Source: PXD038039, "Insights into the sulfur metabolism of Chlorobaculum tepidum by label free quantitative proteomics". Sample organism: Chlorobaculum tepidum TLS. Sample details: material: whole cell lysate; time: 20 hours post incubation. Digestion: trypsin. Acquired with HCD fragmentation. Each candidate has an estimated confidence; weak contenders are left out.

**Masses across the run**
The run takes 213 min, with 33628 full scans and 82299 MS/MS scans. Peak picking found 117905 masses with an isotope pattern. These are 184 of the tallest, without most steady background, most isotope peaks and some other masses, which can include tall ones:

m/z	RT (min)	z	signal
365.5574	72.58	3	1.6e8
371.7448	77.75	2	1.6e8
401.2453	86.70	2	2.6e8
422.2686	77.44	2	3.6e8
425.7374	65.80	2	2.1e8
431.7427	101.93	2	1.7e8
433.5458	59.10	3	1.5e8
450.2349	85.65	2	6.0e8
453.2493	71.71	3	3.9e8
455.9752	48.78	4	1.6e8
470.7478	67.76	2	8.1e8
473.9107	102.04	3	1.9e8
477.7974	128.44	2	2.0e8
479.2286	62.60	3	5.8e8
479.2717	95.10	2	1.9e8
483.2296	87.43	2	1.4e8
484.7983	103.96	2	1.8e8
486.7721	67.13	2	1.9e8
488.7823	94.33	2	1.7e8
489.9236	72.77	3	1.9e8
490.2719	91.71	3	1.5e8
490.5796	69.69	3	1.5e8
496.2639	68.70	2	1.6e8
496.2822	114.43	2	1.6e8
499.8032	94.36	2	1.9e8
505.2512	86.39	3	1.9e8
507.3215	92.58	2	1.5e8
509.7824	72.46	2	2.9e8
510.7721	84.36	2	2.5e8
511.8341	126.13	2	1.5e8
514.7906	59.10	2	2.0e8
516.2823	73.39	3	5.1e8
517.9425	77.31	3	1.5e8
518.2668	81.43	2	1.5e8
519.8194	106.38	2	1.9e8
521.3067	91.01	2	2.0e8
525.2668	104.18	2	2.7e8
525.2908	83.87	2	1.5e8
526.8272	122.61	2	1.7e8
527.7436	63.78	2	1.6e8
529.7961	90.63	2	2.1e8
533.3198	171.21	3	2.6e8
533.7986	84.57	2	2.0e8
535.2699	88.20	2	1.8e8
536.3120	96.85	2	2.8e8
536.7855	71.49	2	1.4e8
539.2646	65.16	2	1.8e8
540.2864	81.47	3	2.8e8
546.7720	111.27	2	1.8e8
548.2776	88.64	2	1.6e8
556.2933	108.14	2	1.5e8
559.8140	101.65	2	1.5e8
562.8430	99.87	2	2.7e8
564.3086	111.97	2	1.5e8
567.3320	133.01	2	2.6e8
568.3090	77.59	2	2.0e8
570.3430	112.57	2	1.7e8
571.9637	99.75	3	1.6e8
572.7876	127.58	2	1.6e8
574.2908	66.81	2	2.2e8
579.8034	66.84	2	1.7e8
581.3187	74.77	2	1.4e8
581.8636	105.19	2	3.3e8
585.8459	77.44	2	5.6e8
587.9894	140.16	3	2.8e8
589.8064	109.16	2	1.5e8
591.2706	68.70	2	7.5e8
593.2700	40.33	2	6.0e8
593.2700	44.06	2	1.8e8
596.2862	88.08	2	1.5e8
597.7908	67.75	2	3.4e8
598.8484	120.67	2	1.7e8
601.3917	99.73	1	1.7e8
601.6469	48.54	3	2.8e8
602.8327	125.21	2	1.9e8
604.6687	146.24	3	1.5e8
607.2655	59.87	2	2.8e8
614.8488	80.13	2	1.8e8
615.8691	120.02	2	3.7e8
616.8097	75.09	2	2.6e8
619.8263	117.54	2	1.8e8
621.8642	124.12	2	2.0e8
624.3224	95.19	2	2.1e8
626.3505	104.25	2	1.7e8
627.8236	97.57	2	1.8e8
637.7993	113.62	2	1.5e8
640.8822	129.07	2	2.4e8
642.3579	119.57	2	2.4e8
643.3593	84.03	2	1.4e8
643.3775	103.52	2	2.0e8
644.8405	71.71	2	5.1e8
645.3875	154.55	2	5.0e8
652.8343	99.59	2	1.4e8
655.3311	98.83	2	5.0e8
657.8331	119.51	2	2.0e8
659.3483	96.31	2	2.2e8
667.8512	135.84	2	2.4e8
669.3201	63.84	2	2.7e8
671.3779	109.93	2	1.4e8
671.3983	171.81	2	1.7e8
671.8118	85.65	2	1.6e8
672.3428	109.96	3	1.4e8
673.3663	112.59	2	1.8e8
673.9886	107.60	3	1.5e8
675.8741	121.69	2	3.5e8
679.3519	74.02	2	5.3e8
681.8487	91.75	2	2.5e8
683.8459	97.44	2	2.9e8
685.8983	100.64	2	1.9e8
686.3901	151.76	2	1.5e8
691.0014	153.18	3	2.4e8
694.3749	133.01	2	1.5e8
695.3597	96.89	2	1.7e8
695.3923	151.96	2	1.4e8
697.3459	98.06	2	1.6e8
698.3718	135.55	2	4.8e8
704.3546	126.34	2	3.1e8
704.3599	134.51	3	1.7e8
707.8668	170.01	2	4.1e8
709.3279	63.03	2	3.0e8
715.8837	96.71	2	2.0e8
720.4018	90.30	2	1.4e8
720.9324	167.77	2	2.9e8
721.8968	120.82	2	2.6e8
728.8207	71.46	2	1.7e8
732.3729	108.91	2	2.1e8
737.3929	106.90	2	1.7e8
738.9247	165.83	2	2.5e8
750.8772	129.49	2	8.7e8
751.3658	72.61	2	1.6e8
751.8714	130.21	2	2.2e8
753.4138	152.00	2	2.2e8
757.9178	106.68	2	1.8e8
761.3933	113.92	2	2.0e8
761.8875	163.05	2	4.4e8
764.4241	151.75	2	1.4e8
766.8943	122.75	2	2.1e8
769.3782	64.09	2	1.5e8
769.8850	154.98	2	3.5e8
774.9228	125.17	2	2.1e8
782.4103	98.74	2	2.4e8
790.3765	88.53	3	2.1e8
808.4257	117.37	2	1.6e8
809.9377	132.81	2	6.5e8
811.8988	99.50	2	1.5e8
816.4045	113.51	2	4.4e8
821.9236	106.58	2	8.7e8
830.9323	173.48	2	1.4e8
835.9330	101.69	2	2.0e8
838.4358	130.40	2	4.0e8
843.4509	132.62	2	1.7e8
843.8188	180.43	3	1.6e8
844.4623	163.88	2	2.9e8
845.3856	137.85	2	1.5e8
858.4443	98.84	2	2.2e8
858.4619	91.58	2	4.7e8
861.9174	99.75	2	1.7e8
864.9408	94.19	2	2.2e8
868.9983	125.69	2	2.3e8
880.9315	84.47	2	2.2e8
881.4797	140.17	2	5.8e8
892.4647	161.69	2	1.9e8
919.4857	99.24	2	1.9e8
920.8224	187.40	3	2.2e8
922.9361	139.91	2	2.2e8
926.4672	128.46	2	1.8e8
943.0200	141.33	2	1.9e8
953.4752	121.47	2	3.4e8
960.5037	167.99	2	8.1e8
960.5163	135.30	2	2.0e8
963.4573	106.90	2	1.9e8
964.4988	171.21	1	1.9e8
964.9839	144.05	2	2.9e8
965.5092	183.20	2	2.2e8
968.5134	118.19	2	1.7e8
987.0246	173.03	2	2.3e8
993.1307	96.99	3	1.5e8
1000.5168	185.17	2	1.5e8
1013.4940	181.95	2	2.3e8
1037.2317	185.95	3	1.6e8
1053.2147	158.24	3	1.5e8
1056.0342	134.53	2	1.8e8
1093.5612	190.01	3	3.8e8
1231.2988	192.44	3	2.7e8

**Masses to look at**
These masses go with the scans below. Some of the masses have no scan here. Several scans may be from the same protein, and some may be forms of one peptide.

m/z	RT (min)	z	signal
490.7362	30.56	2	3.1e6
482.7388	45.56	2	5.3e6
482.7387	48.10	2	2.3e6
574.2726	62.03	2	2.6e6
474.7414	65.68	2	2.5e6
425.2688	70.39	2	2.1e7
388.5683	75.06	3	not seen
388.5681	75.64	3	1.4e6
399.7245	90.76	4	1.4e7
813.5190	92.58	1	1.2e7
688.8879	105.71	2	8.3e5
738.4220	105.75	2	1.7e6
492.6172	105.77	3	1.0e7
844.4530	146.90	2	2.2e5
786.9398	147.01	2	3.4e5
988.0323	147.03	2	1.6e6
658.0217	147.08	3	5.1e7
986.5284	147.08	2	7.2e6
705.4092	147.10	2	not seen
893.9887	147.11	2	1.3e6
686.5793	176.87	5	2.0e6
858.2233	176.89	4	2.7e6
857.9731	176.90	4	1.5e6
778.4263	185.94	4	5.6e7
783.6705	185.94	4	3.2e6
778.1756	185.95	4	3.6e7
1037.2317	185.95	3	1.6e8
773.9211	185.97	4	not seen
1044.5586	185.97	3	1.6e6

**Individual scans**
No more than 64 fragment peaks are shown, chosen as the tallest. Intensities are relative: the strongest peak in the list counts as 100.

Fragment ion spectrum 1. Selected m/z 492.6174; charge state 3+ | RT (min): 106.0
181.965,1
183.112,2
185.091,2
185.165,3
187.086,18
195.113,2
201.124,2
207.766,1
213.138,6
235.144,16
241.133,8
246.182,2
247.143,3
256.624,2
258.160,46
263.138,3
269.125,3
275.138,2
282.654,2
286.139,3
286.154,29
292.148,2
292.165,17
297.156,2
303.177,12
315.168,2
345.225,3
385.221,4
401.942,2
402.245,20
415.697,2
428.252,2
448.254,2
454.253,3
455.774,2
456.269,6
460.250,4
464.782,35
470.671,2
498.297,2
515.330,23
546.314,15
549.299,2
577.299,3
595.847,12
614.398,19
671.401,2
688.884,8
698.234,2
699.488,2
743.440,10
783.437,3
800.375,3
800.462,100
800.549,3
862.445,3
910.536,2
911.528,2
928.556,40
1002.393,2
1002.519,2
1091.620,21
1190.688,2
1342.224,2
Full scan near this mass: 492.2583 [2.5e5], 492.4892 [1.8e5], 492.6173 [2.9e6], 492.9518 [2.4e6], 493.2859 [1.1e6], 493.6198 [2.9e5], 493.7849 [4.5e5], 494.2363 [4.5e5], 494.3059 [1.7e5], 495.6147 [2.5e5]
Match: VWVYKGEVLVQR (confidence 0.99)
Protein: Small ribosomal subunit protein uS3 (rpsC, Q8KAH8)
Matched peaks: 800.462 [y7] | 258.160 [a2] | 928.556 [y8] | 464.782 [y8 2+] | 286.154 [b2] | 515.330 [y4] | 1091.620 [y9] | 402.245 [y3] | 614.398 [y5] | 292.165 [int(YK)] | 235.144 [int(VY-CO)] | 546.314 [y9 2+] | 595.847 [y10 2+] | 303.177 [y2] | 743.440 [y6] | 688.884 [y11 2+] | 456.269 [y8-NH3 2+] | 385.221 [b3] | 286.139 [int(GEV)] | 783.437 [y7-NH3] | 263.138 [int(VY)] | 862.445 [b7] | 1190.688 [y10] | 911.528 [y8-NH3] | 448.254 [int(VYKG)] | 455.774 [y8-H2O 2+] | 315.168 [int(KGE)] | 297.156 [int(KGE-H2O)]

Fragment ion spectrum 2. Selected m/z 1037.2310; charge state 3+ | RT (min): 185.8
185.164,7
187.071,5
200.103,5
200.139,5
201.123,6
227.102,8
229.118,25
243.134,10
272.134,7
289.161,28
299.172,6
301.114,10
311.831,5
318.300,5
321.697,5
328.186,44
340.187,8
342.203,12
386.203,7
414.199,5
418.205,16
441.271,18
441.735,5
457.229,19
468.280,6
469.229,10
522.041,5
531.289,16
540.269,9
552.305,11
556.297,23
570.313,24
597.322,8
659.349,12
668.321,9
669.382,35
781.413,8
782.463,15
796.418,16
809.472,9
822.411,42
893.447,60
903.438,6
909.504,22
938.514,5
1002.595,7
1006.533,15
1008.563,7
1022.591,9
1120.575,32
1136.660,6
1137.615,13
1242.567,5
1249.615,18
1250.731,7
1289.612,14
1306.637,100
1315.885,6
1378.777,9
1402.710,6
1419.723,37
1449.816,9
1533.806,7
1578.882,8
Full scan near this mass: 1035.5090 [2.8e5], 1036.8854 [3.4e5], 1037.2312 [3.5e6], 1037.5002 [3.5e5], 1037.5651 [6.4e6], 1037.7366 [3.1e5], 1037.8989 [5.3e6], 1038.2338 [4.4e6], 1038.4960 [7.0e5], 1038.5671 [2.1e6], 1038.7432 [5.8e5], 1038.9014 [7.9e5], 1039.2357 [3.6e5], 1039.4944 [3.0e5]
Match: IDVIEVIKPEIEAQLIGENIAYQLENR (confidence 0.99)
Protein: Small ribosomal subunit protein uS3 (rpsC, Q8KAH8)
Matched peaks: 1306.637 [y11] | 893.447 [y7] | 328.186 [b3] | 822.411 [y6] | 1419.723 [y12] | 669.382 [b6] | 1120.575 [y9] | 289.161 [y2] | 229.118 [b2] | 570.313 [b5] | 457.229 [int(DVIE)] | 441.271 [b4] | 1249.615 [y10] | 531.289 [y4] | 418.205 [y3] | 1006.533 [y8] | 782.463 [b7] | 1289.612 [y11-NH3] | 659.349 [y5] | 342.203 [int(VIE)] | 552.305 [b5-H2O] | 469.229 [int(PEIE)] | 301.114 [int(GEN)] | 243.134 [int(IE)] | 668.321 [int(PEIEAQ)] | 1378.777 [b12] | 1449.816 [b13] | 540.269 [int(PEIEA)] | 340.187 [int(PEI)] | 227.102 [int(PE)] | 272.134 [y2-NH3] | 201.123 [a2] | 1136.660 [b10] | 299.172 [int(NIA)] | 468.280 [int(IKPE)] | 200.103 [int(AQ)] | 187.071 [int(GE)] | 414.199 [int(IGEN)]

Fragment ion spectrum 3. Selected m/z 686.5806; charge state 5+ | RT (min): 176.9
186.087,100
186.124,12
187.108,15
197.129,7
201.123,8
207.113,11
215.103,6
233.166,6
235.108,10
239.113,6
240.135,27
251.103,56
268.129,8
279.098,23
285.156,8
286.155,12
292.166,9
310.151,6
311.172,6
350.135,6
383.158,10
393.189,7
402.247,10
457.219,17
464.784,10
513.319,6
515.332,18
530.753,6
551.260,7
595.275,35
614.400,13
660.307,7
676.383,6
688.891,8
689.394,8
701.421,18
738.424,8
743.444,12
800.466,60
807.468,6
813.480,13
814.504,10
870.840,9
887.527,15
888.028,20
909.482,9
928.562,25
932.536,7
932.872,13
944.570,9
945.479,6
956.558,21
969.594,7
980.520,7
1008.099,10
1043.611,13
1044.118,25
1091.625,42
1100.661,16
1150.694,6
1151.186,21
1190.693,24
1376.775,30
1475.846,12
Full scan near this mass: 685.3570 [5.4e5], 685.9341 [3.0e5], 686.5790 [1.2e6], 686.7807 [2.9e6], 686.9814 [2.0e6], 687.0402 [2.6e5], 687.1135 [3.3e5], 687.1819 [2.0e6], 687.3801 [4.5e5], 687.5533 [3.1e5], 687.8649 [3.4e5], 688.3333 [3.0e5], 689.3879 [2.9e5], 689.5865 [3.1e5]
Against scan 1, this peptide measures about 1953.04 Da heavier. Recurring here: scan 1's y5, y6, y7, y8, y8 2+, y9, y10 and y11 2+.
Match: ANVDYASVTAHTIAGAIGIKVWVYKGEVLVQR (confidence 0.99)
Protein: Small ribosomal subunit protein uS3 (rpsC, Q8KAH8)
Matched peaks: 186.087 [b2] | 800.466 [y7] | 251.103 [int(DY-CO)] | 1091.625 [y9] | 1376.775 [y11] | 928.562 [y8] | 1044.118 [y19 2+ iso1] | 1190.693 [y10] | 279.098 [int(DY)] | 888.028 [y15 2+ iso1] | 515.332 [y4] | 187.108 [int(SV)] | 887.527 [y15 2+] | 614.400 [y5] | 932.872 [y26 3+ iso1] | 1043.611 [y19 2+] | 286.155 [y2-NH3] | 1475.846 [y12] | 186.124 [int(KG)] | 743.444 [y6] | 207.113 [int(YA-CO)] | 1008.099 [y18 2+] | 383.158 [b4-NH3] | 402.247 [y3] | 235.108 [int(YA)] | 464.784 [y8 2+] | 292.166 [int(YK)] | 689.394 [y11 2+ iso1] | 285.156 [b3] | 201.123 [int(VT)] | 688.891 [y11 2+] | 738.424 [y12 2+] | 268.129 [b3-NH3] | 932.536 [y26 3+] | 310.151 [int(TAH)] | 350.135 [int(DYA)] | 215.103 [int(VD)] | 513.319 [int(KVWV)] | 239.113 [int(HT)]

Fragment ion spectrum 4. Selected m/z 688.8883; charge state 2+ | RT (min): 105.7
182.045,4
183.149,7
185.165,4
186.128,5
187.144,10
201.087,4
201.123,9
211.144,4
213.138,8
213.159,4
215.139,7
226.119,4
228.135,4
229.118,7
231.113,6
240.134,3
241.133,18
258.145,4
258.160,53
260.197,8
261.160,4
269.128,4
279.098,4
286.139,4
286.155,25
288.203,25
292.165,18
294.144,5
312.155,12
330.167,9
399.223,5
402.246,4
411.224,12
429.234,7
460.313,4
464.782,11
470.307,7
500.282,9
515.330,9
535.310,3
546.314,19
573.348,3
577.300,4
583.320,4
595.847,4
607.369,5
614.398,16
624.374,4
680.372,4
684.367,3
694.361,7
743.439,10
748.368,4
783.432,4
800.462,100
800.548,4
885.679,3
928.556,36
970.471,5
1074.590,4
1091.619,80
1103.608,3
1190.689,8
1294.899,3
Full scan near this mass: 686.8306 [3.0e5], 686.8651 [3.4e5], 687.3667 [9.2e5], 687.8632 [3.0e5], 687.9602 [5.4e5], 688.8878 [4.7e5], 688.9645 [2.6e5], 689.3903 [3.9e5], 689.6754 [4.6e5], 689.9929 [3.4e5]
Relative to scan 1, this peptide measures about 99.07 Da lighter. The peaks in common include that scan's y6, y7, y8, y8 2+, y9, y9 2+, y10 and y10 2+. Moved by the same mass: that scan's b3 to 286.155 (b2 here).
Match: WVYKGEVLVQR (confidence 0.99)
Protein: Small ribosomal subunit protein uS3 (rpsC, Q8KAH8)
Matched peaks: 800.462 [y7] | 1091.619 [y9] | 258.160 [a2] | 928.556 [y8] | 286.155 [b2] | 546.314 [y9 2+] | 292.165 [int(YK)] | 614.398 [y5] | 464.782 [y8 2+] | 743.439 [y6] | 201.123 [int(EV-CO)] | 515.330 [y4] | 1190.689 [y10] | 229.118 [int(EV)] | 399.223 [int(GEVL)] | 185.165 [int(VL-CO)] | 213.159 [int(VL)] | 680.372 [precursor-NH3 2+] | 402.246 [y3] | 595.847 [y10 2+] | 1074.590 [b9] | 783.432 [y7-NH3] | 286.139 [int(GEV)] | 228.135 [int(VQ)]

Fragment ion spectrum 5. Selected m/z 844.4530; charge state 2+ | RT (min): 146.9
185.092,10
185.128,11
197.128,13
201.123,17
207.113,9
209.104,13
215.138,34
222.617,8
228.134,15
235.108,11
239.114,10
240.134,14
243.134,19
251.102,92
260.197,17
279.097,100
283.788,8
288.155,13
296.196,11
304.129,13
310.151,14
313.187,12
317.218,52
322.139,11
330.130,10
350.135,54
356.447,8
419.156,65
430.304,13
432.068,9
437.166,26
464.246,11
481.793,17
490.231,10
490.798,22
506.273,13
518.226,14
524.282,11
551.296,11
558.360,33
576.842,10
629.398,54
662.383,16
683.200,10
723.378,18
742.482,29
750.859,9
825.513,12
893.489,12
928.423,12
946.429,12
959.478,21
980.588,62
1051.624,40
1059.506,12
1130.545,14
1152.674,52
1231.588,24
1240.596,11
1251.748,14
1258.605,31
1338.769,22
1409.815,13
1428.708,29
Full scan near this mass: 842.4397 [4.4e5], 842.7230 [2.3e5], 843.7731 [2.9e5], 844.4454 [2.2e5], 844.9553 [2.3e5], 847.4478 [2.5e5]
Match: DYASVTAHTIAGAIGIK (confidence 0.99)
Protein: Small ribosomal subunit protein uS3 (rpsC, Q8KAH8)
Matched peaks: 279.097 [b2] | 251.102 [a2] | 419.156 [b4-H2O] | 980.588 [y10] | 629.398 [y7] | 350.135 [b3] | 1152.674 [y12] | 317.218 [y3] | 1051.624 [y11] | 215.138 [int(TI)] | 558.360 [y6] | 1258.605 [b13] | 1428.708 [b15] | 742.482 [y8] | 437.166 [b4] | 490.798 [y10 2+] | 1338.769 [y14] | 481.793 [y10-H2O 2+] | 201.123 [int(VT)] | 260.197 [y2] | 518.226 [b5-H2O] | 1251.748 [y13] | 1130.545 [b11] | 310.151 [int(TAH)] | 430.304 [y4] | 197.128 [int(TI-H2O)] | 1409.815 [y15] | 288.155 [int(SVT)] | 209.104 [int(AH)] | 825.513 [y9-H2O] | 1059.506 [b10] | 946.429 [b9] | 313.187 [int(IAGA)] | 928.423 [b9-H2O] | 235.108 [int(YA)] | 185.128 [int(IA)] | 1240.596 [b13-H2O] | 322.139 [a3] | 239.114 [int(HT)] | 576.842 [y12 2+] | 207.113 [int(YA-CO)]

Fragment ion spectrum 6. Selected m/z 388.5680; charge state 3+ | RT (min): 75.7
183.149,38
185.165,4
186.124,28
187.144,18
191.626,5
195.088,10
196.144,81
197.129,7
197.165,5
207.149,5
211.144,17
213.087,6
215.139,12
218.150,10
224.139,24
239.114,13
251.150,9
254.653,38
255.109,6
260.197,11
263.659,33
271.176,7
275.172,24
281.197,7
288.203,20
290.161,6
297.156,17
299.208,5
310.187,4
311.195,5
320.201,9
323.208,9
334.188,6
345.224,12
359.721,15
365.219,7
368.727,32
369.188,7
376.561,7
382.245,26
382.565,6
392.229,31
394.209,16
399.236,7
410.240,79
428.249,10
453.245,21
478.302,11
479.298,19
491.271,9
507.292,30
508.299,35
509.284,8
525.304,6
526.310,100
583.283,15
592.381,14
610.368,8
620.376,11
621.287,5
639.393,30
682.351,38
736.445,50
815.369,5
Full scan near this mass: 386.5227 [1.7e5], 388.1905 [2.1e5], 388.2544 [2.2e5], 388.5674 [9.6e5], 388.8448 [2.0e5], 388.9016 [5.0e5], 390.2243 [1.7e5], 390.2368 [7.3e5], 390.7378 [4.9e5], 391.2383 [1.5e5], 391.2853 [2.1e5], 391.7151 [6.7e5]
Match: EGKIPLHTLR (confidence 0.90)
Protein: Small ribosomal subunit protein uS3 (rpsC, Q8KAH8)
Matched peaks: 526.310 [y4] | 410.240 [b4-H2O] | 736.445 [y6] | 183.149 [int(IP-CO)] | 254.653 [y4-H2O 2+] | 508.299 [y4-H2O] | 263.659 [y4 2+] | 368.727 [y6 2+] | 639.393 [y5] | 507.292 [b5-H2O] | 186.124 [y3-H2O 2+] | 288.203 [y2] | 187.144 [int(TL-CO)] | 297.156 [b3-H2O] | 211.144 [int(IP)] | 359.721 [y6-H2O 2+] | 239.114 [int(HT)] | 215.139 [int(TL)] | 620.376 [b6-H2O] | 428.249 [b4] | 320.201 [y5 2+] | 251.150 [int(LH)] | 509.284 [y4-NH3] | 197.129 [int(TL-H2O)] | 271.176 [y2-NH3] | 525.304 [b5] | 382.565 [precursor-H2O 3+] | 311.195 [y5-H2O 2+] | 299.208 [int(GKI)]

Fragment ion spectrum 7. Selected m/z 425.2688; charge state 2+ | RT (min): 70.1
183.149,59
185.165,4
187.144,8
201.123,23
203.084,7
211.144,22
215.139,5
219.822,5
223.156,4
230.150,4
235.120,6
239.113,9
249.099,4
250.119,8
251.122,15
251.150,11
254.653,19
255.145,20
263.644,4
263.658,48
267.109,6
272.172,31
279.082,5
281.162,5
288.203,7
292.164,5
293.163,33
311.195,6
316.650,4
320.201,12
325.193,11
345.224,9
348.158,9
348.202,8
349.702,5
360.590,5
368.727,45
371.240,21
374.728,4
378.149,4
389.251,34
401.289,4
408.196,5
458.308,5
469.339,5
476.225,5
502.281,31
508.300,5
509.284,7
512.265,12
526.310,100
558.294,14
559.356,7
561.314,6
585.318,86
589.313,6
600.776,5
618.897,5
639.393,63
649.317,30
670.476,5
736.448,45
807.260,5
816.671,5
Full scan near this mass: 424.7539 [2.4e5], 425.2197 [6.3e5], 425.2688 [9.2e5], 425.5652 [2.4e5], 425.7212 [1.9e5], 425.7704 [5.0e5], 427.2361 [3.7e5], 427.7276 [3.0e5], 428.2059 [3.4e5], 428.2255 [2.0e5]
Relative to scan 6, the neutral mass is about 314.16 Da lighter. The peaks in common include that scan's y2, y4, y4 2+, y5, y5 2+, y6 and y6 2+. Moved by the same mass: that scan's b5 to 211.144 (b2 here).
Match: IPLHTLR (confidence 0.99)
Protein: Small ribosomal subunit protein uS3 (rpsC, Q8KAH8)
Matched peaks: 526.310 [y4] | 639.393 [y5] | 183.149 [a2] | 263.658 [y4 2+] | 368.727 [y6 2+] | 736.448 [y6] | 389.251 [y3] | 211.144 [b2] | 371.240 [y3-H2O] | 255.145 [y4-NH3 2+] | 254.653 [y4-H2O 2+] | 320.201 [y5 2+] | 251.150 [int(LH)] | 239.113 [int(HT)] | 187.144 [int(TL-CO)] | 348.202 [int(PLH)] | 288.203 [y2] | 509.284 [y4-NH3] | 311.195 [y5-H2O 2+] | 215.139 [int(TL)] | 508.300 [y4-H2O] | 223.156 [int(LH-CO)]

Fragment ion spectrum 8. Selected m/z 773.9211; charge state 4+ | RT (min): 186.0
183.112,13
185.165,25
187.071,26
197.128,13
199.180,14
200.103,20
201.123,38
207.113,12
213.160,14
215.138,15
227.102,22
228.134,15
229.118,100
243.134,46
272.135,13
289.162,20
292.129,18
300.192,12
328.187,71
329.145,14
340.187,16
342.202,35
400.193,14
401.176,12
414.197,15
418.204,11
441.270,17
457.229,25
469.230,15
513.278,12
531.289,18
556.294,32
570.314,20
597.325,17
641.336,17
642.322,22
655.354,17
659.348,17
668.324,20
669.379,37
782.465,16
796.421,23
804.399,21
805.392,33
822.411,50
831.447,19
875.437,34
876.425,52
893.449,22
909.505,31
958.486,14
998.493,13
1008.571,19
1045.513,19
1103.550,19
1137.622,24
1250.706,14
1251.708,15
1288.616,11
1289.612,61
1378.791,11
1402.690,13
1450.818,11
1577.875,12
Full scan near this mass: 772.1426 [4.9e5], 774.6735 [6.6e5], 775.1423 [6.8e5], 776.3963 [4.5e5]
Match: not identified

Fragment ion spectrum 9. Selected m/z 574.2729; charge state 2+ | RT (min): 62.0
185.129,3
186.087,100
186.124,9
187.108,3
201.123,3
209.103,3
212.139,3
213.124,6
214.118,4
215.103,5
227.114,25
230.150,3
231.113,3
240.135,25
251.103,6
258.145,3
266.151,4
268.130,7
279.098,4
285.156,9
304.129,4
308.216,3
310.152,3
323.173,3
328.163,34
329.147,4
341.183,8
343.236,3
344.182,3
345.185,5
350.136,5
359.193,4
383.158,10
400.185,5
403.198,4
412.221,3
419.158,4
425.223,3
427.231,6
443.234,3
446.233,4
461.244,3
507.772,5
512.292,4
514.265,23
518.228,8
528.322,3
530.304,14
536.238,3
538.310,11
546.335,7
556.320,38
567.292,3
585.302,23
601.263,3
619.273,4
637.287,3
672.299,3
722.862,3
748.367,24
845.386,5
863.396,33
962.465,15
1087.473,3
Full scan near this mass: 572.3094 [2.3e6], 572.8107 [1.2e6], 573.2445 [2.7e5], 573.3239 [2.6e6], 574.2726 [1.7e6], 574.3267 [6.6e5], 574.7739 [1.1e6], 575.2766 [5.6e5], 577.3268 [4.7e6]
Match: ANVDYASVTAH (confidence 0.99)
Protein: Small ribosomal subunit protein uS3 (rpsC, Q8KAH8)
Matched peaks: 186.087 [b2] | 328.163 [y3] | 863.396 [y8] | 240.135 [int(ASV-H2O)] | 227.114 [y2] | 748.367 [y7] | 585.302 [y6] | 514.265 [y5] | 962.465 [y9] | 383.158 [b4-NH3] | 186.124 [int(NV-CO)] | 285.156 [b3] | 268.130 [b3-NH3] | 427.231 [y4] | 251.103 [int(DY-CO)] | 350.136 [int(DYA)] | 215.103 [int(VD)] | 400.185 [b4] | 845.386 [y8-H2O] | 329.147 [int(NVD)] | 359.193 [int(ASVT)] | 279.098 [int(DY)] | 214.118 [int(NV)] | 209.103 [y2-H2O] | 310.152 [y3-H2O] | 567.292 [y6-H2O] | 258.145 [int(ASV)] | 201.123 [int(VT)] | 187.108 [int(SV)]

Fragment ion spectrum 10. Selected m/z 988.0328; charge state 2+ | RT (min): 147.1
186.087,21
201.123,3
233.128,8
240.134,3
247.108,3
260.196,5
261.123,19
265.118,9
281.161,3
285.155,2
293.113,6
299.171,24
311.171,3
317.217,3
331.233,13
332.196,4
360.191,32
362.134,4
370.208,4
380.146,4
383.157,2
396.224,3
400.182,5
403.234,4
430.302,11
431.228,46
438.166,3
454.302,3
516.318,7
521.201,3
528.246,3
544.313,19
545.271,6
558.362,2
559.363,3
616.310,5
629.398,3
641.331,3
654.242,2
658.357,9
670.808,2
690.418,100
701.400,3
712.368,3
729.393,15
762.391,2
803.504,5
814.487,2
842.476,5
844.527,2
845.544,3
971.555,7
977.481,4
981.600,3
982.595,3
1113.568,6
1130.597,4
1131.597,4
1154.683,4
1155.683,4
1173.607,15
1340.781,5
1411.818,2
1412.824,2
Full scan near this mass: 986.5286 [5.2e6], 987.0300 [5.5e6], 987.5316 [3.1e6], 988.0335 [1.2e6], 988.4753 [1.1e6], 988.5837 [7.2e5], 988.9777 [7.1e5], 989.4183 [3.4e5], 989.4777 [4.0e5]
Match: ANVDYASVTAHTIAGAIGIK at M+3 (confidence 0.80)
Protein: Small ribosomal subunit protein uS3 (rpsC, Q8KAH8), if the peptide is right
Matched peaks: 186.087 [b2] | 430.302 [y4] | 400.182 [b4] | 260.196 [y2] | 317.217 [y3] | 629.398 [y7] | 559.363 [y6 iso1] | 558.362 [y6] | 383.157 [b4-NH3] | 285.155 [b3]

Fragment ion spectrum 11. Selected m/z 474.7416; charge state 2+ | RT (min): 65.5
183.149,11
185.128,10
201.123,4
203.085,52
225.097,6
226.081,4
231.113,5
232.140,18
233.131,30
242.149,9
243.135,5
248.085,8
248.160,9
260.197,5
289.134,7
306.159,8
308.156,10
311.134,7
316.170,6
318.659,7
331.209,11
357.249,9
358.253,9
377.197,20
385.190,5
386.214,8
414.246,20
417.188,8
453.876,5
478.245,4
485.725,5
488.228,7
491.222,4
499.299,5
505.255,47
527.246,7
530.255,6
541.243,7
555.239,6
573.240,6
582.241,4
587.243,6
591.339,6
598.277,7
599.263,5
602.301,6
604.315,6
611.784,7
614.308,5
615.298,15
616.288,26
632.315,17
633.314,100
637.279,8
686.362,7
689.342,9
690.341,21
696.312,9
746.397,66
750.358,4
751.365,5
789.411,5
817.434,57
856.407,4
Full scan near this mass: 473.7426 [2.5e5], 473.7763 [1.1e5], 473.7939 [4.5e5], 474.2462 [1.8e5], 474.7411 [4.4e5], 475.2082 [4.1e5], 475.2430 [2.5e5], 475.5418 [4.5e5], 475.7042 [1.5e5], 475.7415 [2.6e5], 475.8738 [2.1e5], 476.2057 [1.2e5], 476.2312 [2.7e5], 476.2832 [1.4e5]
Match: MAIQQAMR (confidence 0.99)
Protein: Small ribosomal subunit protein uS3 (rpsC, Q8KAH8)
Matched peaks: 633.314 [y5] | 746.397 [y6] | 817.434 [y7] | 203.085 [b2] | 505.255 [y4] | 616.288 [y5-NH3] | 377.197 [y3] | 185.128 [int(AI)] | 242.149 [int(IQ)] | 306.159 [y2] | 289.134 [y2-NH3] | 488.228 [y4-NH3] | 316.170 [b3]

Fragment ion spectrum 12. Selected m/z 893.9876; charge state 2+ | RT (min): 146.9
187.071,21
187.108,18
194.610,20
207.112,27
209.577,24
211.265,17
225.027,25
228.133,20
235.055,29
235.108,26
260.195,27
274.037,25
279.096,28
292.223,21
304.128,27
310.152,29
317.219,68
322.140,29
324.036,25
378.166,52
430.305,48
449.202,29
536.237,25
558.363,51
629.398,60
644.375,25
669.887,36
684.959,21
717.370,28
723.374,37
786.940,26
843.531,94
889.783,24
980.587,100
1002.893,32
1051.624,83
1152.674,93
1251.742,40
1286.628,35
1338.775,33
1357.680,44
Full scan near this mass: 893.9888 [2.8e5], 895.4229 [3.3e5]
Against scan 5, this peptide measures about 99.07 Da heavier. Recurring here: scan 5's y4, y6, y7, y10, y11, y12, y13 and y14. Moved by the same mass: that scan's b2 to 378.166 (b3 here), b3 to 449.202 (b4 here), b4 to 536.237 (b5 here), b13 to 1357.680 (b14 here).
Match: VDYASVTAHTIAGAIGIK (confidence 0.99)
Protein: Small ribosomal subunit protein uS3 (rpsC, Q8KAH8)
Matched peaks: 980.587 [y10] | 843.531 [y9] | 1152.674 [y12] | 1051.624 [y11] | 317.219 [y3] | 629.398 [y7] | 378.166 [b3] | 558.363 [y6] | 430.305 [y4] | 1357.680 [b14] | 1251.742 [y13] | 669.887 [y14 2+] | 1286.628 [b13] | 1338.775 [y14] | 310.152 [int(TAH)] | 322.140 [int(YAS)] | 449.202 [b4] | 279.096 [int(DY)] | 260.195 [y2] | 304.128 [int(YAS-H2O)] | 207.112 [int(YA-CO)] | 786.940 [y16 2+] | 235.108 [int(YA)] | 536.237 [b5] | 187.108 [a2]

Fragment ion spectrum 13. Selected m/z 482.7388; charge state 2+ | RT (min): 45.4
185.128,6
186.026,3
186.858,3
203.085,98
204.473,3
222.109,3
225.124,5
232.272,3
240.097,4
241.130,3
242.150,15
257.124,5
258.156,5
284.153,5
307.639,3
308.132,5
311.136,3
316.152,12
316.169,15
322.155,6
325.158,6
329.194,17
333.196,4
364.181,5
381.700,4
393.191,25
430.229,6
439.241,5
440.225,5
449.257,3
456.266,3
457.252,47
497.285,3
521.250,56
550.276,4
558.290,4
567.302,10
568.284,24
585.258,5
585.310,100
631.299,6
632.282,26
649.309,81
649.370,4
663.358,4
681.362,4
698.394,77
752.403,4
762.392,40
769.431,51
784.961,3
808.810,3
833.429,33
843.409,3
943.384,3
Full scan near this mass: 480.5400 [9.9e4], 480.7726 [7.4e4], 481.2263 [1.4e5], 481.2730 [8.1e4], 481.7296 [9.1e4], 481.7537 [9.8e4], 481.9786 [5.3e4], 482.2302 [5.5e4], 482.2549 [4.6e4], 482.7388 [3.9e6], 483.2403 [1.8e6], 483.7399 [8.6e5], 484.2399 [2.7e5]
Compared with scan 11, the neutral mass is about 15.99 Da heavier. Shared peaks include that scan's b2 and b3. Shifted by that mass: scan 11's y2 to 322.155, y3 to 393.191, y4 to 521.250, y5 to 649.309, y6 to 762.392.
Match: MAIQQAM(ox)R (confidence 0.99)
Protein: Small ribosomal subunit protein uS3 (rpsC, Q8KAH8)
Matched peaks: 585.310 [y5-CH4SO] | 203.085 [b2] | 649.309 [y5] | 698.394 [y6-CH4SO] | 521.250 [y4] | 769.431 [y7-CH4SO] | 457.252 [y4-CH4SO] | 762.392 [y6] | 833.429 [y7] | 632.282 [y5-NH3] | 393.191 [y3] | 329.194 [y3-CH4SO] | 242.150 [int(IQ)] | 316.169 [b3] | 322.155 [y2] | 185.128 [int(AI)] | 325.158 [y5 2+] | 257.124 [int(QQ)] | 258.156 [y2-CH4SO] | 381.700 [y6 2+]

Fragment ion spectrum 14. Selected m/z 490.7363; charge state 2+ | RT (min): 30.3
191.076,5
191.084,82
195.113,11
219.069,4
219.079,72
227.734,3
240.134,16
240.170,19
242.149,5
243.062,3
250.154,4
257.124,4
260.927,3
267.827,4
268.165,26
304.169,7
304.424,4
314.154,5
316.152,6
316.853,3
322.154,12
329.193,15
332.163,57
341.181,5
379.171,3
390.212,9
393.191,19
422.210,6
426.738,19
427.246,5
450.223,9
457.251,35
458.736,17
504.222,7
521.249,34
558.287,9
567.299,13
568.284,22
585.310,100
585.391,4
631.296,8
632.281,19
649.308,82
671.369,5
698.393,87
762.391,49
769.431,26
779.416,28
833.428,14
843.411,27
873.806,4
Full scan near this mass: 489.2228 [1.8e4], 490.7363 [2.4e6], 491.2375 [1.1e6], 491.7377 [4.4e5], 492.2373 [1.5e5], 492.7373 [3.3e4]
Compared with scan 13, this peptide measures about 16.00 Da heavier. Shared peaks include scan 13's y2, y3, y4, y5, y6 and y7. Shifted by that mass: that scan's b2 to 219.079, b3 to 332.163.
Match: M(ox)AIQQAM(ox)R (confidence 0.99)
Protein: Small ribosomal subunit protein uS3 (rpsC, Q8KAH8)
Matched peaks: 585.310 [y5-CH4SO] | 698.393 [y6-CH4SO] | 191.084 [a2] | 649.308 [y5] | 219.079 [b2] | 332.163 [b3] | 762.391 [y6] | 457.251 [y4-CH4SO] | 521.249 [y4] | 268.165 [b3-CH4SO] | 769.431 [y7-CH4SO] | 632.281 [y5-NH3] | 393.191 [y3] | 458.736 [precursor-CH4SO 2+] | 329.193 [y3-CH4SO] | 833.428 [y7] | 322.154 [y2] | 304.169 [a3] | 504.222 [y4-NH3] | 242.149 [int(IQ)] | 314.154 [b3-H2O] | 257.124 [int(QQ)]

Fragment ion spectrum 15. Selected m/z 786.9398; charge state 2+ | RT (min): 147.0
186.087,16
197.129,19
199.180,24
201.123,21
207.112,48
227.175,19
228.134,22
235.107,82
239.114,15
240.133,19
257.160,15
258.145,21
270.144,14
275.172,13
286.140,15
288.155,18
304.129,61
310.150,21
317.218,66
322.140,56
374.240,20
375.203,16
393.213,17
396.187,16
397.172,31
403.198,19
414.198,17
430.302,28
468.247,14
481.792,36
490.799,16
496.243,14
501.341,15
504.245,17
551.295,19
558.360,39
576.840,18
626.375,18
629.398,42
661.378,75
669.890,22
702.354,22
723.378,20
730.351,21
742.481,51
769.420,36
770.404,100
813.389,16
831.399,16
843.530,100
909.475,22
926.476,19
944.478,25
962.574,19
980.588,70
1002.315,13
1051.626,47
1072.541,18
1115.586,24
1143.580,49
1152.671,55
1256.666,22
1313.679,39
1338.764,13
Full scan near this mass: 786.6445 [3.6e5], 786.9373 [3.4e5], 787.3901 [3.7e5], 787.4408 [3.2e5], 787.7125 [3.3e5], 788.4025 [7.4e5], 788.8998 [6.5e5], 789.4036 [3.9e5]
Relative to scan 5, the neutral mass is about 115.03 Da lighter. Recurring here: scan 5's y7, y8, y10, y10 2+, y11, y12, y12 2+ and y14. Shifted by that mass: scan 5's b3 to 235.107 (b2 here), b4 to 322.140 (b3 here), b9 to 831.399 (b8 here), b10 to 944.478 (b9 here), b13 to 1143.580 (b12 here).
Match: YASVTAHTIAGAIGIK (confidence 0.99)
Protein: Small ribosomal subunit protein uS3 (rpsC, Q8KAH8)
Matched peaks: 843.530 [y9] | 235.107 [b2] | 661.378 [y14-NH3 2+] | 980.588 [y10] | 317.218 [y3] | 304.129 [b3-H2O] | 322.140 [b3] | 1152.671 [y12] | 742.481 [y8] | 1143.580 [b12] | 207.112 [a2] | 1051.626 [y11] | 629.398 [y7] | 558.360 [y6] | 1313.679 [b14] | 481.792 [y10-H2O 2+] | 430.302 [y4] | 944.478 [b9] | 1115.586 [a12] | 1256.666 [b13] | 669.890 [y14 2+] | 702.354 [a7] | 730.351 [b7] | 258.145 [int(ASV)] | 201.123 [int(VT)] | 310.150 [int(TAH)] | 926.476 [b9-H2O] | 403.198 [b4-H2O] | 240.133 [int(ASV-H2O)] | 962.574 [y10-H2O] | 576.840 [y12 2+] | 626.375 [y13 2+] | 288.155 [int(SVT)] | 1072.541 [b11] | 504.245 [b5-H2O] | 490.799 [y10 2+] | 813.389 [b8-H2O] | 831.399 [b8] | 239.114 [int(HT)] | 501.341 [y5] | 270.144 [int(SVT-H2O)] | 1338.764 [y14]

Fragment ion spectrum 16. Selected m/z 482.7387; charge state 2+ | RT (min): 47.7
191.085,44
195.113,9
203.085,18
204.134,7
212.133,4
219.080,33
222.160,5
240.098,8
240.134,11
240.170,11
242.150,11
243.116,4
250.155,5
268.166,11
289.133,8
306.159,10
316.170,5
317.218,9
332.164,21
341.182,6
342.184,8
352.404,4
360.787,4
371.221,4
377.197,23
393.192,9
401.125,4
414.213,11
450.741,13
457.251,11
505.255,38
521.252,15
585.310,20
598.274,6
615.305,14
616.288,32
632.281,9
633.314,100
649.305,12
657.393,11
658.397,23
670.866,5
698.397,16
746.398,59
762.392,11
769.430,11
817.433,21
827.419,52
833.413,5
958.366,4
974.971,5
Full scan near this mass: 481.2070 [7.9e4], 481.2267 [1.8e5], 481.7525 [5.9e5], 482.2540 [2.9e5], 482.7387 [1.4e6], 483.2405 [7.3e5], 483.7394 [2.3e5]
Against scan 14, the neutral mass is about 16.00 Da lighter. Shared peaks include scan 14's b2 and b3. Moved by the same mass: that scan's y2 to 306.159, y3 to 377.197, y4 to 505.255, y5 to 633.314, y6 to 746.398.
Match: M(ox)AIQQAMR (confidence 0.99)
Protein: Small ribosomal subunit protein uS3 (rpsC, Q8KAH8)
Matched peaks: 633.314 [y5] | 746.398 [y6] | 191.085 [a2] | 505.255 [y4] | 219.080 [b2] | 616.288 [y5-NH3] | 377.197 [y3] | 817.433 [y7] | 332.164 [b3] | 203.085 [int(AM)] | 450.741 [precursor-CH4SO 2+] | 268.166 [b3-CH4SO] | 242.150 [int(IQ)] | 306.159 [y2] | 289.133 [y2-NH3]

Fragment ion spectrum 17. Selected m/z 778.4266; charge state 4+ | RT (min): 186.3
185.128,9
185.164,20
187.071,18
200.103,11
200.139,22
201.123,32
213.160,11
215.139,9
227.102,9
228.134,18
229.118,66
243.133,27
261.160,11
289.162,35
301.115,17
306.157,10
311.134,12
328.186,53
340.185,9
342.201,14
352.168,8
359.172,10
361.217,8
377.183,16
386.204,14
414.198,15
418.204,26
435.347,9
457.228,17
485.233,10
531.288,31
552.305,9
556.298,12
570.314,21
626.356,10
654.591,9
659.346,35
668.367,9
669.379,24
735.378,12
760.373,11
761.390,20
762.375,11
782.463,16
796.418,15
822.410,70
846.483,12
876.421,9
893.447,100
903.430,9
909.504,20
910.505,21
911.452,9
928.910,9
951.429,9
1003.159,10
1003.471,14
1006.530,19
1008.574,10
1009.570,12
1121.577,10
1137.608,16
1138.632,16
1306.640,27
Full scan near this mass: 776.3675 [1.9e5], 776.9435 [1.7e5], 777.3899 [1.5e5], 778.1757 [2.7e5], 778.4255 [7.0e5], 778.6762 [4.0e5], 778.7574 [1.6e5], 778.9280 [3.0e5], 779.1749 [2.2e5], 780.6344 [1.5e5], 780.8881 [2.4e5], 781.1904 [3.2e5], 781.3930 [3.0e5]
Match: IDVIEVIKPEIEAQLIGENIAYQLENR at M+1 (confidence 0.98)
Protein: Small ribosomal subunit protein uS3 (rpsC, Q8KAH8)
Matched peaks: 893.447 [y7] | 822.410 [y6] | 229.118 [b2] | 328.186 [b3] | 289.162 [y2] | 659.346 [y5] | 201.123 [a2] | 531.288 [y4] | 243.133 [int(IE)] | 1306.640 [y11] | 418.204 [y3] | 669.379 [b6] | 200.139 [int(NI-CO)] | 570.314 [b5] | 185.164 [int(VI-CO)] | 1006.530 [y8] | 228.134 [int(NI)] | 187.071 [int(GE)] | 457.228 [int(DVIE)] | 301.115 [int(GEN)] | 782.463 [b7] | 414.198 [int(IGEN)] | 342.201 [int(VIE)] | 213.160 [int(VI)] | 200.103 [int(AQ)] | 485.233 [int(QLEN)] | 340.185 [int(PEI)] | 185.128 [int(IA)] | 552.305 [b5-H2O] | 876.421 [y7-NH3] | 215.139 [int(IE-CO)] | 227.102 [int(PE)]

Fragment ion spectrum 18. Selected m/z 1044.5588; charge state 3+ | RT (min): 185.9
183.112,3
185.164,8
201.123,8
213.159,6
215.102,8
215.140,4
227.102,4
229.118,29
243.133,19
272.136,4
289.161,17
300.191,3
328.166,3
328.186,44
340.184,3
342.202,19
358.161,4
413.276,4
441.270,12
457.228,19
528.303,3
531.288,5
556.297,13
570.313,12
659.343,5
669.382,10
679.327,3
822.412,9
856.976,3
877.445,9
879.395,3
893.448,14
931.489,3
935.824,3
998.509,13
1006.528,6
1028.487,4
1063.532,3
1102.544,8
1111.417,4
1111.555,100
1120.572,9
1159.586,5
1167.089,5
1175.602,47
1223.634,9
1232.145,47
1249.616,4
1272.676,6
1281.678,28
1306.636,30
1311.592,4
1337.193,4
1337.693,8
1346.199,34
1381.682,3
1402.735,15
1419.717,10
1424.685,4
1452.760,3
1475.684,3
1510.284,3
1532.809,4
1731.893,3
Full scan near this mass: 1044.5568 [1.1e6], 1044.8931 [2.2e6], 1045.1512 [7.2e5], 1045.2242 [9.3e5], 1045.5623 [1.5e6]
Relative to scan 2, this peptide measures about 21.98 Da heavier. Recurring here: that scan's y5, y6, y7, y8, y9, y10, y11 and y12.
Match: IDVIEVIKPEIEAQLIGENIAYQLENR plus a sodium ion in place of a proton (+21.982 Da), site not determined (confidence 0.90)
Protein: Small ribosomal subunit protein uS3 (rpsC, Q8KAH8)
Matched peaks: 1111.555 [y19 2+] | 1232.145 [y21 2+] | 1175.602 [y20 2+] | 328.186 [b3] | 1346.199 [y23 2+] | 1306.636 [y11] | 229.118 [b2] | 1281.678 [y22 2+] | 342.202 [int(VIE)] | 243.133 [int(IE)] | 457.228 [int(DVIE)] | 289.161 [y2] | 1402.735 [y24 2+] | 893.448 [y7] | 998.509 [y17 2+] | 570.313 [b5] | 441.270 [b4] | 1419.717 [y12] | 669.382 [b6] | 1120.572 [y9] | 1223.634 [y21-NH3 2+] | 822.412 [y6] | 185.164 [int(VI-CO)] | 1337.693 [y23-NH3 2+] | 215.102 [int(DV)] | 201.123 [a2] | 213.159 [int(VI)] | 1006.528 [y8] | 1272.676 [y22-H2O 2+] | 531.288 [y4] | 1167.089 [y20-NH3 2+] | 659.343 [y5] | 1532.809 [y13] | 413.276 [a4] | 1249.616 [y10] | 272.136 [y2-NH3] | 1337.193 [y23-H2O 2+] | 227.102 [int(PE)] | 215.140 [int(IE-CO)] | 300.191 [a3] | 1731.893 [y15] | 856.976 [b15 2+] | 340.184 [int(PEI)]

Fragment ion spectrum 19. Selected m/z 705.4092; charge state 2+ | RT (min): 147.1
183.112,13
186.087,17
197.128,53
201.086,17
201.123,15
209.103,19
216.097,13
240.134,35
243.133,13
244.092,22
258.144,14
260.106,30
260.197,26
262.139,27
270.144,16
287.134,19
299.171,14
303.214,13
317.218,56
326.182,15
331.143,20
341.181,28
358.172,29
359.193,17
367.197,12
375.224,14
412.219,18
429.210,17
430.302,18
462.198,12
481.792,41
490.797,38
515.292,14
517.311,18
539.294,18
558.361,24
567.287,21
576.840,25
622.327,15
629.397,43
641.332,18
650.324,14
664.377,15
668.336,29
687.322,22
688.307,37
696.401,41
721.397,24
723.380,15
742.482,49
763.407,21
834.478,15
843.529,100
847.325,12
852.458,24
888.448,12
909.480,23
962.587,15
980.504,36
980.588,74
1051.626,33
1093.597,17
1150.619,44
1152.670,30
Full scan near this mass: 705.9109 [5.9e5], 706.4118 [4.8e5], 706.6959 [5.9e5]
Relative to scan 15, this peptide measures about 163.06 Da lighter. The peaks in common include scan 15's y7, y8, y9, y10, y10 2+, y11, y12 and y12 2+. Moved by the same mass: that scan's b7 to 567.287 (b6 here), b8 to 668.336 (b7 here), b11 to 909.480 (b10 here), b13 to 1093.597 (b12 here), b14 to 1150.619 (b13 here).
Match: ASVTAHTIAGAIGIK (confidence 0.99)
Protein: Small ribosomal subunit protein uS3 (rpsC, Q8KAH8)
Matched peaks: 843.529 [y9] | 980.588 [y10] | 317.218 [y3] | 742.482 [y8] | 1150.619 [b13] | 629.397 [y7] | 696.401 [precursor-H2O 2+] | 481.792 [y10-H2O 2+] | 490.797 [y10 2+] | 240.134 [b3-H2O] | 1051.626 [y11] | 1152.670 [y12] | 668.336 [b7] | 341.181 [b4-H2O] | 260.197 [y2] | 576.840 [y12 2+] | 852.458 [b9] | 558.361 [y6] | 909.480 [b10] | 763.407 [b8-H2O] | 567.287 [b6] | 209.103 [int(AH)] | 539.294 [a6] | 412.219 [b5-H2O] | 430.302 [y4] | 517.311 [y11-H2O 2+] | 1093.597 [b12] | 359.193 [b4] | 201.123 [int(VT)] | 650.324 [b7-H2O] | 258.144 [b3] | 299.171 [int(GAIG)] | 183.112 [int(VT-H2O)]

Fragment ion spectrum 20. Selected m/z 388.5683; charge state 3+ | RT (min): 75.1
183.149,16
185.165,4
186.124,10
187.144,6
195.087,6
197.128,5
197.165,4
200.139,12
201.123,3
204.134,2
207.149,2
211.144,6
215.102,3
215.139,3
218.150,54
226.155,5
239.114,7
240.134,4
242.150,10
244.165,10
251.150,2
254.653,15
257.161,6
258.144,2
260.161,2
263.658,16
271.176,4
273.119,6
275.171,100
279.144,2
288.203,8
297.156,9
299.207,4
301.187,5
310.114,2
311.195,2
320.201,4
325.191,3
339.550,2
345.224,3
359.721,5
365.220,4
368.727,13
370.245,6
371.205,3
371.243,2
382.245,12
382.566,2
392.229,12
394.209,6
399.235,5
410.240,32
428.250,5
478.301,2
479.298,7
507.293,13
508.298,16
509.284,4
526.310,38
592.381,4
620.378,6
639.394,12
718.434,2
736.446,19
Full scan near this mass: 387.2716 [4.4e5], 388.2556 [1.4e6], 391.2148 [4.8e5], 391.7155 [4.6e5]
The same precursor as scan 6. The peaks in common include scan 6's b4, y2, y4, y4 2+, y5, y5 2+, y6 and y6 2+.
Match: EGKIPLHTLR (confidence 0.90)
Protein: Small ribosomal subunit protein uS3 (rpsC, Q8KAH8)
Matched peaks: 526.310 [y4] | 410.240 [b4-H2O] | 736.446 [y6] | 263.658 [y4 2+] | 508.298 [y4-H2O] | 254.653 [y4-H2O 2+] | 368.727 [y6 2+] | 507.293 [b5-H2O] | 639.394 [y5] | 186.124 [y3-H2O 2+] | 297.156 [b3-H2O] | 288.203 [y2] | 620.378 [b6-H2O] | 428.250 [b4] | 359.721 [y6-H2O 2+] | 320.201 [y5 2+] | 271.176 [y2-NH3] | 299.207 [int(GKI)] | 509.284 [y4-NH3] | 311.195 [y5-H2O 2+] | 382.566 [precursor-H2O 3+] | 718.434 [y6-H2O] | 371.243 [y3-H2O]

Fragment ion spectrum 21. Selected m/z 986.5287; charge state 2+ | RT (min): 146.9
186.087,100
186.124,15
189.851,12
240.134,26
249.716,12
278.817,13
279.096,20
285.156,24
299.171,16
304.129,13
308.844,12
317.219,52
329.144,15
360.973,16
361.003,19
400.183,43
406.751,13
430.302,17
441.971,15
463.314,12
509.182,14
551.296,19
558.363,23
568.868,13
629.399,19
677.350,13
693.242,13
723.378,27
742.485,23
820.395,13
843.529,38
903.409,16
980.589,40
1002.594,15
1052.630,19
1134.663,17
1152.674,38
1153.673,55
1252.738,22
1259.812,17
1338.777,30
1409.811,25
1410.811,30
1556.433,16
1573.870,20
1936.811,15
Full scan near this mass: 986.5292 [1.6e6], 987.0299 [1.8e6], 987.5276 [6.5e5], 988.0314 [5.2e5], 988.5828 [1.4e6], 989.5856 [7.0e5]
Against scan 12, this peptide measures about 185.08 Da heavier. The two peak together, so the shorter may have broken off the longer in the ion source. Shared peaks include that scan's y3, y4, y6, y7, y9, y10, y12 and y14.
Match: ANVDYASVTAHTIAGAIGIK (confidence 0.99)
Protein: Small ribosomal subunit protein uS3 (rpsC, Q8KAH8)
Matched peaks: 186.087 [b2] | 317.219 [y3] | 400.183 [b4] | 980.589 [y10] | 1152.674 [y12] | 843.529 [y9] | 1410.811 [y15 iso1] | 1338.777 [y14] | 1409.811 [y15] | 285.156 [b3] | 558.363 [y6] | 742.485 [y8] | 279.096 [int(DY)] | 629.399 [y7] | 430.302 [y4] | 1134.663 [y12-H2O] | 299.171 [int(GAIG)] | 329.144 [int(NVD)]

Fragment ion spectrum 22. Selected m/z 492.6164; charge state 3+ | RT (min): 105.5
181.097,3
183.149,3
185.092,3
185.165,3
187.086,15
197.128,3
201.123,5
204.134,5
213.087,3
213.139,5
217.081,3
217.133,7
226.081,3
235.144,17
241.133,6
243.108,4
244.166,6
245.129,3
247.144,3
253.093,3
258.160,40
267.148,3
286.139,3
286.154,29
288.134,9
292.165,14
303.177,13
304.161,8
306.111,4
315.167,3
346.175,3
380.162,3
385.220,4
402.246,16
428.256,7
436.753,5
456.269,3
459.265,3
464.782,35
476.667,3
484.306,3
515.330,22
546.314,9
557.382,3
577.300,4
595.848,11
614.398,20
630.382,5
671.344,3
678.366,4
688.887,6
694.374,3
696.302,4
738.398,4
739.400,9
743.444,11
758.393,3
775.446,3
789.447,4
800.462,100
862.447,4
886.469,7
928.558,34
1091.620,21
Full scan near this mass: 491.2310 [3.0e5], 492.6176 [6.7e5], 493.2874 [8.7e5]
Same precursor as scan 1. Recurring here: scan 1's y6, y7, y8, y8 2+, y9, y9 2+, y10 2+ and y11 2+.
Match: VWVYKGEVLVQR (confidence 0.99)
Protein: Small ribosomal subunit protein uS3 (rpsC, Q8KAH8)
Matched peaks: 800.462 [y7] | 258.160 [a2] | 464.782 [y8 2+] | 928.558 [y8] | 286.154 [b2] | 515.330 [y4] | 1091.620 [y9] | 614.398 [y5] | 402.246 [y3] | 292.165 [int(YK)] | 303.177 [y2] | 595.848 [y10 2+] | 743.444 [y6] | 546.314 [y9 2+] | 688.887 [y11 2+] | 385.220 [b3] | 862.447 [b7] | 286.139 [int(GEV)] | 456.269 [y8-NH3 2+] | 315.167 [int(KGE)]

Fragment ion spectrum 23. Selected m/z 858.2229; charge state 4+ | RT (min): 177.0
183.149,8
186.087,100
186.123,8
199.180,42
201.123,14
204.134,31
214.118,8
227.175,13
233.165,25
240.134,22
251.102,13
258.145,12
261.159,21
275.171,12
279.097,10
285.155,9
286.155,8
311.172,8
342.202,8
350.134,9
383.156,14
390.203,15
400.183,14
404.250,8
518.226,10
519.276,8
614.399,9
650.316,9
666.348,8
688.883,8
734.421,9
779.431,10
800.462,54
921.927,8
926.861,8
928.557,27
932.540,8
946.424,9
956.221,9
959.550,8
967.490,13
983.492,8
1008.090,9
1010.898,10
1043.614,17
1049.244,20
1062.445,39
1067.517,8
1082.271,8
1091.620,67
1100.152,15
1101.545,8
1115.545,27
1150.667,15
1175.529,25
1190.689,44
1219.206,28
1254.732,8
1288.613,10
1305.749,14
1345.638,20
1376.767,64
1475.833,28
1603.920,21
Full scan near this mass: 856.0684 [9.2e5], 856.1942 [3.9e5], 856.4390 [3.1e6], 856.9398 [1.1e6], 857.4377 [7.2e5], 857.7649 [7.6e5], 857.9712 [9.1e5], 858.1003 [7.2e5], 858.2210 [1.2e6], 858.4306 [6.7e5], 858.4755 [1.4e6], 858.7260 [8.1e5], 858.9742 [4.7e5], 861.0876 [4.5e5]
Match: ANVDYASVTAHTIAGAIGIKVWVYKGEVLVQR at M+1 (confidence 0.99)
Protein: Small ribosomal subunit protein uS3 (rpsC, Q8KAH8)
Matched peaks: 186.087 [b2] | 1091.620 [y9] | 1376.767 [y11] | 800.462 [y7] | 1190.689 [y10] | 1475.833 [y12] | 1219.206 [y22 2+] | 928.557 [y8] | 240.134 [int(ASV-H2O)] | 1603.920 [y13] | 1043.614 [y19 2+] | 1150.667 [y21 2+] | 1100.152 [y20 2+] | 383.156 [b4-NH3] | 400.183 [b4] | 201.123 [int(VT)] | 251.102 [int(DY-CO)] | 258.145 [int(ASV)] | 279.097 [int(DY)] | 956.221 [y27 3+] | 285.155 [b3] | 350.134 [int(DYA)] | 1008.090 [y18 2+] | 614.399 [y5] | 286.155 [y2-NH3] | 342.202 [int(EVL)] | 688.883 [y11 2+] | 1254.732 [y23 2+] | 214.118 [int(NV)] | 186.123 [int(KG)] | 932.540 [y26 3+]

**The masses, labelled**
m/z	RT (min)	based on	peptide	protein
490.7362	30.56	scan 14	M(ox)AIQQAM(ox)R	rpsC
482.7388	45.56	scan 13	MAIQQAM(ox)R	rpsC
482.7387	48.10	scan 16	M(ox)AIQQAMR	rpsC
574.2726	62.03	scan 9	ANVDYASVTAH	rpsC
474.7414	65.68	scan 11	MAIQQAMR	rpsC
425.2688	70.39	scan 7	IPLHTLR	rpsC
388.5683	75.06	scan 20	EGKIPLHTLR	rpsC
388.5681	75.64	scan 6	EGKIPLHTLR	rpsC
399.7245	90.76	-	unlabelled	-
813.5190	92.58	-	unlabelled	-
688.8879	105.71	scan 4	WVYKGEVLVQR	rpsC
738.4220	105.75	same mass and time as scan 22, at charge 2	VWVYKGEVLVQR	rpsC
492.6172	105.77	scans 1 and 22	VWVYKGEVLVQR	rpsC
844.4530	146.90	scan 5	DYASVTAHTIAGAIGIK	rpsC
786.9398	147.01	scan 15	YASVTAHTIAGAIGIK	rpsC
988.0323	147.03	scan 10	ANVDYASVTAHTIAGAIGIK at M+3 (uncertain)	rpsC, if the peptide is right
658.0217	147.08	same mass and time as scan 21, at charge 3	ANVDYASVTAHTIAGAIGIK	rpsC
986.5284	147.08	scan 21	ANVDYASVTAHTIAGAIGIK	rpsC
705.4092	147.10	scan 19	ASVTAHTIAGAIGIK	rpsC
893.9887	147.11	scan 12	VDYASVTAHTIAGAIGIK	rpsC
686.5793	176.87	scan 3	ANVDYASVTAHTIAGAIGIKVWVYKGEVLVQR	rpsC
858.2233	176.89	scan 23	ANVDYASVTAHTIAGAIGIKVWVYKGEVLVQR at M+1	rpsC
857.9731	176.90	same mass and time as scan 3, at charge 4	ANVDYASVTAHTIAGAIGIKVWVYKGEVLVQR	rpsC
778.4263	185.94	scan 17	IDVIEVIKPEIEAQLIGENIAYQLENR at M+1	rpsC
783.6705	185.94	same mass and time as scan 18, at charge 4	IDVIEVIKPEIEAQLIGENIAYQLENR with a sodium ion in place of a proton (+21.982 Da) (unlocalised)	rpsC
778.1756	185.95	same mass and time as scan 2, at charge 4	IDVIEVIKPEIEAQLIGENIAYQLENR	rpsC
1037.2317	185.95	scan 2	IDVIEVIKPEIEAQLIGENIAYQLENR	rpsC
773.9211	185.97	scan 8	unlabelled	-
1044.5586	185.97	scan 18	IDVIEVIKPEIEAQLIGENIAYQLENR with a sodium ion in place of a proton (+21.982 Da) (unlocalised)	rpsC

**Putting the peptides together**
- Scans 1, 2, 3, 4, 5, 6, 7, 9, 11, 12, 13, 14, 15, 16, 17, 18, 19, 20, 21, 22 and 23: 13 peptides of Small ribosomal subunit protein uS3 (rpsC, Q8KAH8). These scans cover residues 103-129, 138-145 and 172-213 of its 253 residues. Scan 10 may belong here too.